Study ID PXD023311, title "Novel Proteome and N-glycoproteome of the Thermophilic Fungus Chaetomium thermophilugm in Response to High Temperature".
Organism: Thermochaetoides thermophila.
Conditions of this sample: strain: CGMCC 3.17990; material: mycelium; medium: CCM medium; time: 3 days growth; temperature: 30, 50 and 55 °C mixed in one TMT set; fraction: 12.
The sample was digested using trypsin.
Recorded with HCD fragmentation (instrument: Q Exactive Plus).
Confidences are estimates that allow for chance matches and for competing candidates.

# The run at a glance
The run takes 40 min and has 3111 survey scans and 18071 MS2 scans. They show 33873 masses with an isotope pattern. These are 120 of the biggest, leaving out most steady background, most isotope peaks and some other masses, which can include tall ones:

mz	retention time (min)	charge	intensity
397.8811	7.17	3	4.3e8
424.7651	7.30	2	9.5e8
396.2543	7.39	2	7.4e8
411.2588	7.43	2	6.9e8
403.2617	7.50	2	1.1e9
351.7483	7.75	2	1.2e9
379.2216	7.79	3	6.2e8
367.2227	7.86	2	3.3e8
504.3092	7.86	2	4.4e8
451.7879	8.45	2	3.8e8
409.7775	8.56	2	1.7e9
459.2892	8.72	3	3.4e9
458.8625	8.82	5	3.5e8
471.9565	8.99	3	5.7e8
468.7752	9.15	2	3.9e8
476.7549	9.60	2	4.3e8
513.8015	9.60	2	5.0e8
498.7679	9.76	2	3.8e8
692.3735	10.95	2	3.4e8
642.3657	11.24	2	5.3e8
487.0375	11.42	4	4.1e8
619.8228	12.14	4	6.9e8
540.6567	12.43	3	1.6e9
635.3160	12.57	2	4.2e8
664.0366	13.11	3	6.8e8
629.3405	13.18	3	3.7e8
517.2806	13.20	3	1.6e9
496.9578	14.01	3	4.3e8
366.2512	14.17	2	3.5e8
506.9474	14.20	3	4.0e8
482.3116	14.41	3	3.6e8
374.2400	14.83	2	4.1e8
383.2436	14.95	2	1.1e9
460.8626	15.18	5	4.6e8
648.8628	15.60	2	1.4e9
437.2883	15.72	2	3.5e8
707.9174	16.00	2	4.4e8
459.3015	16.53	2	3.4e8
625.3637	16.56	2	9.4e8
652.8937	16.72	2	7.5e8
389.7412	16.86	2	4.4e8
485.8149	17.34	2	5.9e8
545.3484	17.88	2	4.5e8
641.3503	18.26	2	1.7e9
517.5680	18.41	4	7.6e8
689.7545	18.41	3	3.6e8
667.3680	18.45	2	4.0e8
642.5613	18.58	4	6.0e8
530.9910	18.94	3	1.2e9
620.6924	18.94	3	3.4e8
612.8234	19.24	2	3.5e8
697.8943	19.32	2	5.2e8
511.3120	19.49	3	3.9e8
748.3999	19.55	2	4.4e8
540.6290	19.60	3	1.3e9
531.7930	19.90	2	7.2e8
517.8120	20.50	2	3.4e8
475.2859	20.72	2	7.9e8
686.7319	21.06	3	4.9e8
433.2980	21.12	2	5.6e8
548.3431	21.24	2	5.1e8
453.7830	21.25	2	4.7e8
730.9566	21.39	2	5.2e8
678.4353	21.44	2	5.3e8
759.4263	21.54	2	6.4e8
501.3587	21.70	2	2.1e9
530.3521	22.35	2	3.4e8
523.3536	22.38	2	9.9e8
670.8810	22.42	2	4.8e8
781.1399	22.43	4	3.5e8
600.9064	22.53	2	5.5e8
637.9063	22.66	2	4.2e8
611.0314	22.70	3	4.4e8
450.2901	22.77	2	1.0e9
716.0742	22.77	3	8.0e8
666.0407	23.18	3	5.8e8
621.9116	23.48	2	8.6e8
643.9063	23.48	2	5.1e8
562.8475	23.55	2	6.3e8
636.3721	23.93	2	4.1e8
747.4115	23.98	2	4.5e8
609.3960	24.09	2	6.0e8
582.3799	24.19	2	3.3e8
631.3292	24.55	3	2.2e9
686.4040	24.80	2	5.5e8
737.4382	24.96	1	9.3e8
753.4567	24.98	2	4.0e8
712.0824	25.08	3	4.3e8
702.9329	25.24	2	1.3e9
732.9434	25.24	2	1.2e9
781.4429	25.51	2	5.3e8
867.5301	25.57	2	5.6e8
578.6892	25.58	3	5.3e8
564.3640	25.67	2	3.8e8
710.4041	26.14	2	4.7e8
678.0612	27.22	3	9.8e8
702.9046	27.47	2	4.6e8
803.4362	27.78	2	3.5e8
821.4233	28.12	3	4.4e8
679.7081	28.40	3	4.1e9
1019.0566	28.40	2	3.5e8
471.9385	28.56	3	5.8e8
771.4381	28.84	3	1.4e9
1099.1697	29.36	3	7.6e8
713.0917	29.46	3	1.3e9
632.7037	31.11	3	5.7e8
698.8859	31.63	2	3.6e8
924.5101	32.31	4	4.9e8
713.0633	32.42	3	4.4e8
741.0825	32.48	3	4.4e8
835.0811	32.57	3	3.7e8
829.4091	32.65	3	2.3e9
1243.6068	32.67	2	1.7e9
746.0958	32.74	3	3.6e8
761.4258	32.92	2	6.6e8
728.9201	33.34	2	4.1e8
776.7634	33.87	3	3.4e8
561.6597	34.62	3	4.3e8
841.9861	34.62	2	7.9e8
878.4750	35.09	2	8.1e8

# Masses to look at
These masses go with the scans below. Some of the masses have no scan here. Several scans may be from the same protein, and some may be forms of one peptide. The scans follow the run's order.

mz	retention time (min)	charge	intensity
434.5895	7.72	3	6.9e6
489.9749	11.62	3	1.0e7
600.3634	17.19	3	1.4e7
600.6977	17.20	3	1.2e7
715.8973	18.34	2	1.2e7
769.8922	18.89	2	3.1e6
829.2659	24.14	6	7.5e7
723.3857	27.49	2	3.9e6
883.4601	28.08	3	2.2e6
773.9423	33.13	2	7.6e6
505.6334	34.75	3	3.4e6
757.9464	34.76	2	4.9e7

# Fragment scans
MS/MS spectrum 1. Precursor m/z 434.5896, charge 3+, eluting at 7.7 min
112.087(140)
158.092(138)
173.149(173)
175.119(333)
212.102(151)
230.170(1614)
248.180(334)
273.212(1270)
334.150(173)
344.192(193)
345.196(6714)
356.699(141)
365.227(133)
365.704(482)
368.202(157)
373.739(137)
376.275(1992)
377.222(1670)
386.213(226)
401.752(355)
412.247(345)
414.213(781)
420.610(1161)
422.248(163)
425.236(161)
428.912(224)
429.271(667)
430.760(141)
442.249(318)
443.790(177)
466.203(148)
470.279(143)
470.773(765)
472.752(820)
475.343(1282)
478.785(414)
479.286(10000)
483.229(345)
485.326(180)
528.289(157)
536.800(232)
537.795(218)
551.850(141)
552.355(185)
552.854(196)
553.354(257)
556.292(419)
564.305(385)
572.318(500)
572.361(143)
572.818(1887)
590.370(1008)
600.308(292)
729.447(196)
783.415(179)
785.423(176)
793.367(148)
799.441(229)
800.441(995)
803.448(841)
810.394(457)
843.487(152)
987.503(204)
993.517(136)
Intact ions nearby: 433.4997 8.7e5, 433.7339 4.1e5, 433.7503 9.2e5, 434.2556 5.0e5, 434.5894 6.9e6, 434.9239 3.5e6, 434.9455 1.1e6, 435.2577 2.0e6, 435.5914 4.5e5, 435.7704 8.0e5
Fragment annotation:
376.28: y1
475.34: y2
590.37: y3
373.74: y4²⁺
430.76: y5²⁺
479.29: y6²⁺
345.20: b1
442.25: b2
556.29: b3
356.70: b4²⁺
414.21: b5²⁺
572.36: y3-H2O
729.45: y4-NH3
365.23: y4-NH3²⁺
843.49: y5-NH3
422.25: y5-NH3²⁺
470.28: y6-H2O²⁺
470.77: y6-NH3²⁺
810.39: b5-NH3
428.91: p-NH3³⁺
212.10: int. PN
368.20: int. PNR
483.23: int. PNRD
112.09: imm R-NH3
230.17: whole tag
Proposed peptide: (tmt)-DPNRDVK(tmt), probability 0.99
From: Spermidine synthase-like protein (CTHT_0062570, G0SE62, Chaetomium thermophilum)

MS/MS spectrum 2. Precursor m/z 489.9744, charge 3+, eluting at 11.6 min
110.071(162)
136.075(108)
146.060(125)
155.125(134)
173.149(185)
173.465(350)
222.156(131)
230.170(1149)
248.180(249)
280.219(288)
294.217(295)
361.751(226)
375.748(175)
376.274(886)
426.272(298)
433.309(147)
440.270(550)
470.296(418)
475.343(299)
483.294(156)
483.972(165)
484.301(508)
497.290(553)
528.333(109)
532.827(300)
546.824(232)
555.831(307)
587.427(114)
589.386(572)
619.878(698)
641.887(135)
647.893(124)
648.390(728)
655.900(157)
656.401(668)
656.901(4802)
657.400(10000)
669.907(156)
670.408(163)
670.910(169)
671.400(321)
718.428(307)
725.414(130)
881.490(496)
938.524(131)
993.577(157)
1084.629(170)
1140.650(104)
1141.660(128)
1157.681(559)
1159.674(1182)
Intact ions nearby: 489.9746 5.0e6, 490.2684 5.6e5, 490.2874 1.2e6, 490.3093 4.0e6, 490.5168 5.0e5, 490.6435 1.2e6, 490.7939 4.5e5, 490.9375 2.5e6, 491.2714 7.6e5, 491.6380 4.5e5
Fragment annotation:
376.27: y1
589.39: y4
718.43: y5
881.49: y6
587.43: b1
294.22: b1²⁺
375.75: b2²⁺
440.27: b3²⁺
546.82: b6²⁺
483.97: p-H2O³⁺
484.30: p-NH3³⁺
136.08: imm Y
230.17: whole tag
Proposed peptide: (tmt)-K(tmt)YEAAAK(tmt), probability 0.55
From: Saccharopine dehydrogenase NADP binding domain-containing protein (CTHT_0026100, G0S6A9, Chaetomium thermophilum), if the peptide is right

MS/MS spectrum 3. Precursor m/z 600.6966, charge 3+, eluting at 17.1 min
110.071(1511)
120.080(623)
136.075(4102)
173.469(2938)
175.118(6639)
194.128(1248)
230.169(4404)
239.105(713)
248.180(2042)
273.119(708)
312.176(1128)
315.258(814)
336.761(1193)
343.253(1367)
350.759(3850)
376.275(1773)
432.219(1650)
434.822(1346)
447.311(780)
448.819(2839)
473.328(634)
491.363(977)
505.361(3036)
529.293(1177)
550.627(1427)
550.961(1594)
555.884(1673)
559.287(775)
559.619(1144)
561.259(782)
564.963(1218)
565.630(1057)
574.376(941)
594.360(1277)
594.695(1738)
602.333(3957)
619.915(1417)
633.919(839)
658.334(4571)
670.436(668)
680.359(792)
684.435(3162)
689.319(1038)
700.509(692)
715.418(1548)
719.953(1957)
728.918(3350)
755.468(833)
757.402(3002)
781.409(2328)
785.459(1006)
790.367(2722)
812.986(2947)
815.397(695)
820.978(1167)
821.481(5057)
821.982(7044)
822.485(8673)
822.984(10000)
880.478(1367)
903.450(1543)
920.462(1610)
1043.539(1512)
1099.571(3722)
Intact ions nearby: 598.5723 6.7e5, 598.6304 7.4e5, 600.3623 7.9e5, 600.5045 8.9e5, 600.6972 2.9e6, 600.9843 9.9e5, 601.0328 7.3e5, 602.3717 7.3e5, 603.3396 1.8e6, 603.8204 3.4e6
Fragment annotation:
175.12: y1
432.22: y4
561.26: y5
689.32: y6
790.37: y7
903.45: y8
1099.57: y10
728.92: y11²⁺
343.25: b1
700.51: b2
350.76: b2²⁺
448.82: b4²⁺
505.36: b5²⁺
555.88: b6²⁺
619.92: b7²⁺
684.44: b8²⁺
719.95: b9²⁺
755.47: b10²⁺
812.99: b11²⁺
273.12: y2-NH3
315.26: a1
594.36: p-H2O³⁺
230.17: whole tag
594.70: p-H2O³⁺ iso1
Proposed peptide: (tmt)-IK(tmt)PVLTQEAADR with an M+1 precursor, probability 0.99
From: DNA replication licensing factor MCM3 (CTHT_0034110, G0S643, Chaetomium thermophilum)

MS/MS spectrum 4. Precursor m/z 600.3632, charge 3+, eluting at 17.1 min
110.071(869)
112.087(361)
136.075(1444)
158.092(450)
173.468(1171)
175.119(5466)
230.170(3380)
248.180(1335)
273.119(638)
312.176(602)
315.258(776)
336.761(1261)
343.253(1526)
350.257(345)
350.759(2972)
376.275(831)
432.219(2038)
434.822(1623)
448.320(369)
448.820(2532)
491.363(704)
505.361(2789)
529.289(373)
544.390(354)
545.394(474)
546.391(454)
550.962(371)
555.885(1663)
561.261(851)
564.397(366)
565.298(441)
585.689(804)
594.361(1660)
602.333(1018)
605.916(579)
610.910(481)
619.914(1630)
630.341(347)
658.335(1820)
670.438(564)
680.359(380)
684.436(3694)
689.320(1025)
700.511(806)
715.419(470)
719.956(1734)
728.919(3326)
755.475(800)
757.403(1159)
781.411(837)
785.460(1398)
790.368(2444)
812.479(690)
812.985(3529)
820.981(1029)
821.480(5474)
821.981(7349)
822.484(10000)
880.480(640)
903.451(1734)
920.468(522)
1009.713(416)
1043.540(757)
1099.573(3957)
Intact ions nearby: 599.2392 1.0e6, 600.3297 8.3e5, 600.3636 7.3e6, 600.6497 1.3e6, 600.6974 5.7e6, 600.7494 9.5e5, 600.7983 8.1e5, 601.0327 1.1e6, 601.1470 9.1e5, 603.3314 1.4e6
Fragment annotation:
175.12: y1
432.22: y4
561.26: y5
689.32: y6
790.37: y7
903.45: y8
1099.57: y10
728.92: y11²⁺
343.25: b1
700.51: b2
350.76: b2²⁺
448.82: b4²⁺
1009.71: b5
505.36: b5²⁺
555.89: b6²⁺
619.91: b7²⁺
684.44: b8²⁺
719.96: b9²⁺
755.48: b10²⁺
812.99: b11²⁺
158.09: y1-NH3
273.12: y2-NH3
610.91: b7-H2O²⁺
315.26: a1
594.36: p-H2O³⁺
112.09: imm R-NH3
230.17: whole tag
Proposed peptide: (tmt)-IK(tmt)PVLTQEAADR, probability 0.99
From: DNA replication licensing factor MCM3 (CTHT_0034110, G0S643, Chaetomium thermophilum)

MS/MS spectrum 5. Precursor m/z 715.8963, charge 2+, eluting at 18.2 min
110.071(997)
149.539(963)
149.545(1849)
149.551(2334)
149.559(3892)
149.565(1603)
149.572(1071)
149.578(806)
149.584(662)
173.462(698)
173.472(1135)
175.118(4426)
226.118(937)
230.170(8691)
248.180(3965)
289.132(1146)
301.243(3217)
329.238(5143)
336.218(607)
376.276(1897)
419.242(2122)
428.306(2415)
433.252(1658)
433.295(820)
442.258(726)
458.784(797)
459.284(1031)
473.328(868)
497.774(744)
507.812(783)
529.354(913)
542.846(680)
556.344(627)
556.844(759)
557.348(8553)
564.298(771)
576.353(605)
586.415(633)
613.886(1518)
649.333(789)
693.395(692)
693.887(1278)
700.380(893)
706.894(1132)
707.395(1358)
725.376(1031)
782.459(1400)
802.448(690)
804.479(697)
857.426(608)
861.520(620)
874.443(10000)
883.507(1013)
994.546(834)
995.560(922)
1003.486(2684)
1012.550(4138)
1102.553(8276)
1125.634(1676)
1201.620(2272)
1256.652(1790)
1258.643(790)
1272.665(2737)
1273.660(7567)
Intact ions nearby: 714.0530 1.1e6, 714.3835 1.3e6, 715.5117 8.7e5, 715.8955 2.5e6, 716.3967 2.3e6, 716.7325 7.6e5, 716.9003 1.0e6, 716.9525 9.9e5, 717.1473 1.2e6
Fragment annotation:
175.12: y1
419.24: y3
649.33: y5
874.44: y7
1003.49: y8
1102.55: y9
329.24: b1
428.31: b2
557.35: b3
782.46: b5
883.51: b6
1012.55: b7
1125.63: b8
289.13: y2-NH3
994.55: b7-H2O
301.24: a1
529.35: a3
706.89: p-H2O²⁺
226.12: int. PQ
230.17: whole tag
707.40: p-H2O²⁺ iso1
Proposed peptide: (tmt)-VVEPQTEIMR, probability 0.99
From: Putative complex I protein (CTHT_0011940, G0S110, Chaetomium thermophilum)

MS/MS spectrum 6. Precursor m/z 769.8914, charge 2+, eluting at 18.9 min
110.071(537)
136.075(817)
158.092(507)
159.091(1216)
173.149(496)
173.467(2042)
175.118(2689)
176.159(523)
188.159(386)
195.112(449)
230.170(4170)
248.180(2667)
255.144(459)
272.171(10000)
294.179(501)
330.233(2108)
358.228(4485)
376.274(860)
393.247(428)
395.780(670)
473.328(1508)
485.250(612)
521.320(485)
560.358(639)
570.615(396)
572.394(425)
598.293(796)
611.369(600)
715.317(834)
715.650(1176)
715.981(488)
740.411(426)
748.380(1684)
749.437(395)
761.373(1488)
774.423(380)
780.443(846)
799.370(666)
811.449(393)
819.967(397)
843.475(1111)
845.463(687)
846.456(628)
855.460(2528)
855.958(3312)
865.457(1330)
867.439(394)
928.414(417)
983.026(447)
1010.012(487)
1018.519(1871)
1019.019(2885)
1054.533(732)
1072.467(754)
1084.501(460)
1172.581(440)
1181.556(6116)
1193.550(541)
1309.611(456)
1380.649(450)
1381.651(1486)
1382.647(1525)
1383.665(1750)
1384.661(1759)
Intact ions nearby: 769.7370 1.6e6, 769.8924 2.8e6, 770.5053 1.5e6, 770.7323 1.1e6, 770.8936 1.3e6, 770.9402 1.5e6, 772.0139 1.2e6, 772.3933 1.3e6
Fragment annotation:
175.12: y1
485.25: y3
799.37: y6
928.41: y7
1084.50: y9
1181.56: y10
358.23: b1
611.37: b4
740.41: b5
811.45: b6
1054.53: b8
158.09: y1-NH3
330.23: a1
761.37: p-NH3²⁺
136.08: imm Y
230.17: whole tag
Proposed peptide: (tmt)-QPGVEANEYFR, probability 0.99
From: LCCL domain-containing protein (CTHT_0066660, G0SGK5, Chaetomium thermophilum)

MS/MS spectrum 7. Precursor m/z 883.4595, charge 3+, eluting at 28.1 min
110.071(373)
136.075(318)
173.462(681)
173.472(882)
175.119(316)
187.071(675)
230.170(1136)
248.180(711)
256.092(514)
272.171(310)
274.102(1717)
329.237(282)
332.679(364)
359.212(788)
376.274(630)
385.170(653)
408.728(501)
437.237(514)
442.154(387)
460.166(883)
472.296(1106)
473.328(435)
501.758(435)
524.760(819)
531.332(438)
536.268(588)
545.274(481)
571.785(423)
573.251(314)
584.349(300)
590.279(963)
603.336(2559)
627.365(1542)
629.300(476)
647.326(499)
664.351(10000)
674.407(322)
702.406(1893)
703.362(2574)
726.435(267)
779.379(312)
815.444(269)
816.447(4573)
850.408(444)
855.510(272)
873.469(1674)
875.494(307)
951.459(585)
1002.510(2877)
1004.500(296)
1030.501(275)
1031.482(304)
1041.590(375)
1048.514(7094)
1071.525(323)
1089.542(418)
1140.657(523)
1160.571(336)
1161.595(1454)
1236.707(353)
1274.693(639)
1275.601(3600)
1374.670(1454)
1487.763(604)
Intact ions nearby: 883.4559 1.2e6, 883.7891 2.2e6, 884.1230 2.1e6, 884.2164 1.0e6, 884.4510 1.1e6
Fragment annotation:
175.12: y1
272.17: y2
664.35: y6
332.68: y6²⁺
779.38: y7
850.41: y8
951.46: y9
1048.51: y10
524.76: y10²⁺
1161.60: y11
1274.69: y12
590.28: b3
703.36: b4
816.45: b5
873.47: b6
1002.51: b7
1089.54: b8
1160.57: b9
1275.60: b10
1374.67: b11
1487.76: b12
647.33: y6-NH3
1030.50: y10-H2O
1031.48: y10-NH3
573.25: b3-NH3
1071.53: b8-H2O
187.07: int. GE
256.09: int. GES-H2O
274.10: int. GES
385.17: int. PTAD
110.07: imm H
230.17: whole tag
Proposed peptide: (tmt)-NMDLLGESADVIIPTADPGTHPR, probability 0.90
From: U3 small nucleolar RNA-associated protein 15 C-terminal domain-containing protein (CTHT_0063870, G0SEI5, Chaetomium thermophilum)

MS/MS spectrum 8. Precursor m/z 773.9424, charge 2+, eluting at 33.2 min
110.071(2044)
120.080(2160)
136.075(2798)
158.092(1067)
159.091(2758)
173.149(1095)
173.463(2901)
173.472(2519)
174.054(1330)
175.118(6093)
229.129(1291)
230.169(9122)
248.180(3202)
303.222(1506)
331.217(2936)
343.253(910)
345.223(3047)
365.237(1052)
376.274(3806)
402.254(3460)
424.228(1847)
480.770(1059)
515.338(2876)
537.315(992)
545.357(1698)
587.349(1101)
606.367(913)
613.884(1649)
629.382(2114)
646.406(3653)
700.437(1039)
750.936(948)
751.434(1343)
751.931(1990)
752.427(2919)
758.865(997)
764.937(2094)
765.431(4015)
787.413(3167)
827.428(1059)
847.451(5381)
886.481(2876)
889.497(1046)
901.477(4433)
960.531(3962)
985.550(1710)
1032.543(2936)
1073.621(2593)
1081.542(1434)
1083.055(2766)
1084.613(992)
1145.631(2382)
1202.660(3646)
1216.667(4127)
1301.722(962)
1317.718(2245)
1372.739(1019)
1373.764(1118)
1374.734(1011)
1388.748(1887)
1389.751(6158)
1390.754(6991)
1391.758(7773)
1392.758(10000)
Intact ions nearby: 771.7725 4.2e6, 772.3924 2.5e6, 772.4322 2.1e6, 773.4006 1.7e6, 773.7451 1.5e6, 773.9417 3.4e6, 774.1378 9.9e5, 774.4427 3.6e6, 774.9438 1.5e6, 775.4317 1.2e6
Fragment annotation:
175.12: y1
345.22: y3
587.35: y5
700.44: y6
1032.54: y8
1145.63: y9
1216.67: y10
331.22: b1
402.25: b2
515.34: b3
629.38: b4
847.45: b5
960.53: b6
1073.62: b7
1202.66: b8
1301.72: b9
158.09: y1-NH3
229.13: y2-NH3
901.48: y7-NH3
303.22: a1
764.94: p-H2O²⁺
765.43: p-NH3²⁺
159.09: imm W
230.17: whole tag
Proposed peptide: (tmt)-TAINW(diox)ILEVAR, probability 0.90
From: Small ribosomal subunit protein uS7m (CTHT_0042390, G0SAI3, Chaetomium thermophilum)

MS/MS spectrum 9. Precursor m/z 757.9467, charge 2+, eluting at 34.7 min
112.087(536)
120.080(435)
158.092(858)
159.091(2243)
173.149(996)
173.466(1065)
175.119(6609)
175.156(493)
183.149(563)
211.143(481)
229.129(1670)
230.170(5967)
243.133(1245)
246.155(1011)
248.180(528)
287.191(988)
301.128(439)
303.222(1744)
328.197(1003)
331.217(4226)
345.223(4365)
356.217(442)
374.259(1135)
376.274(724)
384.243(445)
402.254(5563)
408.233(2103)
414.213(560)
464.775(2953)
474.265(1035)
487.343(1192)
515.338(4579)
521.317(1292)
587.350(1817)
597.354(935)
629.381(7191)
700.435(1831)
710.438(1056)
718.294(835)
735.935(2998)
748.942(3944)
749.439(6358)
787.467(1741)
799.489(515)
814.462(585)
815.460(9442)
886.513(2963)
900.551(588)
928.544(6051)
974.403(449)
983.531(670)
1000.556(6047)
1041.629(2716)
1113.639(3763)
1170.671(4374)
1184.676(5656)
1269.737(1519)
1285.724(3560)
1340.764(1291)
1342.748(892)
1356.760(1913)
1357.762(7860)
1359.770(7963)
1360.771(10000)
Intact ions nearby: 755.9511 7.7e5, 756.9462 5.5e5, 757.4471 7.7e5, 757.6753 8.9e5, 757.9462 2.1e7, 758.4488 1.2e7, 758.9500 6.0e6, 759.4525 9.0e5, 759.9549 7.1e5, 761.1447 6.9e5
Relative to scan 8, this peptide measures about 31.99 Da lighter. Shared peaks include scan 8's b1, b2, b3, b4, y1, y3, y5 and y6. Shifted by that mass: scan 8's b5 to 815.46, b6 to 928.54, b7 to 1041.63, b8 to 1170.67, b9 to 1269.74.
Fragment annotation:
175.12: y1
246.16: y2
345.22: y3
474.27: y4
587.35: y5
700.44: y6
886.51: y7
1000.56: y8
1113.64: y9
1184.68: y10
331.22: b1
402.25: b2
515.34: b3
629.38: b4
815.46: b5
928.54: b6
1041.63: b7
1170.67: b8
1269.74: b9
1340.76: b10
158.09: y1-NH3
229.13: y2-NH3
328.20: y3-NH3
983.53: y8-NH3
384.24: b2-H2O
303.22: a1
374.26: a2
487.34: a3
787.47: a5
900.55: a6
748.94: p-H2O²⁺
749.44: p-NH3²⁺
243.13: int. LE
301.13: int. NW
356.22: int. ILE
414.21: int. INW
112.09: imm R-NH3
159.09: imm W
230.17: whole tag
Proposed peptide: (tmt)-TAINWILEVAR, probability 0.99
From: Small ribosomal subunit protein uS7m (CTHT_0042390, G0SAI3, Chaetomium thermophilum)

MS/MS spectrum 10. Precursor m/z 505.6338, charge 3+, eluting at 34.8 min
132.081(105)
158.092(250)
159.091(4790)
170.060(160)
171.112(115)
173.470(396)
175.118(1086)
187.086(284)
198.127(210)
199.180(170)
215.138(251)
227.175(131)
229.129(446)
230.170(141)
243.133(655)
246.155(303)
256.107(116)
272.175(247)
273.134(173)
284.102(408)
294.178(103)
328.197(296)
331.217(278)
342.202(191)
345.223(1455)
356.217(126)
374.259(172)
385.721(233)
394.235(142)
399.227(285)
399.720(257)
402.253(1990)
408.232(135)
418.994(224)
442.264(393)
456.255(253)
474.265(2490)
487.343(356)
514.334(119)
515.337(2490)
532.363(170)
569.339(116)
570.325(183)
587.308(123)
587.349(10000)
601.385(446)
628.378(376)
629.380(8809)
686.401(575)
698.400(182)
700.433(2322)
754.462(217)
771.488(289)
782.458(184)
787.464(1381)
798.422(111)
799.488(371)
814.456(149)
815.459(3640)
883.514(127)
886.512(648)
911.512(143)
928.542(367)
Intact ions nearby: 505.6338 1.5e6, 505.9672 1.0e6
Same neutral mass as scan 9, in a different charge state and at about the same time. The peaks in common include scan 9's b6, y1, y2, y3, y4, y5, y6 and y7.
Fragment annotation:
175.12: y1
246.16: y2
345.22: y3
474.27: y4
587.35: y5
294.18: y5²⁺
700.43: y6
886.51: y7
331.22: b1
402.25: b2
515.34: b3
629.38: b4
815.46: b5
928.54: b6
158.09: y1-NH3
229.13: y2-NH3
328.20: y3-NH3
456.26: y4-H2O
569.34: y5-H2O
570.33: y5-NH3
911.51: b6-NH3
374.26: a2
487.34: a3
601.39: a4
787.46: a5
171.11: int. VA
199.18: int. IL-CO
215.14: int. LE-CO
227.18: int. IL
243.13: int. LE
342.20: int. LEV
356.22: int. ILE
159.09: imm W
230.17: whole tag
Proposed peptide: (tmt)-TAINWILEVAR, probability 0.99
From: Small ribosomal subunit protein uS7m (CTHT_0042390, G0SAI3, Chaetomium thermophilum)

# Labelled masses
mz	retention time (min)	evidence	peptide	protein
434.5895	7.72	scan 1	(tmt)-DPNRDVK(tmt)	Spermidine synthase-like protein (G0SE62)
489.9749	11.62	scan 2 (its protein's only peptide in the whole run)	(tmt)-K(tmt)YEAAAK(tmt) (uncertain)	Saccharopine dehydrogenase NADP binding domain-containing protein (G0S6A9), if the peptide is right (rests on one peptide)
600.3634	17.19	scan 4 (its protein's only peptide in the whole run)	(tmt)-IK(tmt)PVLTQEAADR	DNA replication licensing factor MCM3 (G0S643) (rests on one peptide)
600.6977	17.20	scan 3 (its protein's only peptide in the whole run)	(tmt)-IK(tmt)PVLTQEAADR with an M+1 precursor	DNA replication licensing factor MCM3 (G0S643) (rests on one peptide)
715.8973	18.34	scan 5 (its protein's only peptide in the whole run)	(tmt)-VVEPQTEIMR	Putative complex I protein (G0S110) (rests on one peptide)
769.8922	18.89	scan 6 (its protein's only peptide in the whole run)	(tmt)-QPGVEANEYFR	LCCL domain-containing protein (G0SGK5) (rests on one peptide)
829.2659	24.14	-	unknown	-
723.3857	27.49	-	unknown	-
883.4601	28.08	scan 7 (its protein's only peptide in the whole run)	(tmt)-NMDLLGESADVIIPTADPGTHPR	U3 small nucleolar RNA-associated protein 15 C-terminal domain-containing protein (G0SEI5) (rests on one peptide)
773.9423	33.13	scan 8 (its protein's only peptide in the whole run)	(tmt)-TAINW(diox)ILEVAR	Small ribosomal subunit protein uS7m (G0SAI3) (rests on one peptide)
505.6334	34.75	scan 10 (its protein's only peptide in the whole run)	(tmt)-TAINWILEVAR	Small ribosomal subunit protein uS7m (G0SAI3) (rests on one peptide)
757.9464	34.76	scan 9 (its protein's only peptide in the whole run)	(tmt)-TAINWILEVAR	Small ribosomal subunit protein uS7m (G0SAI3) (rests on one peptide)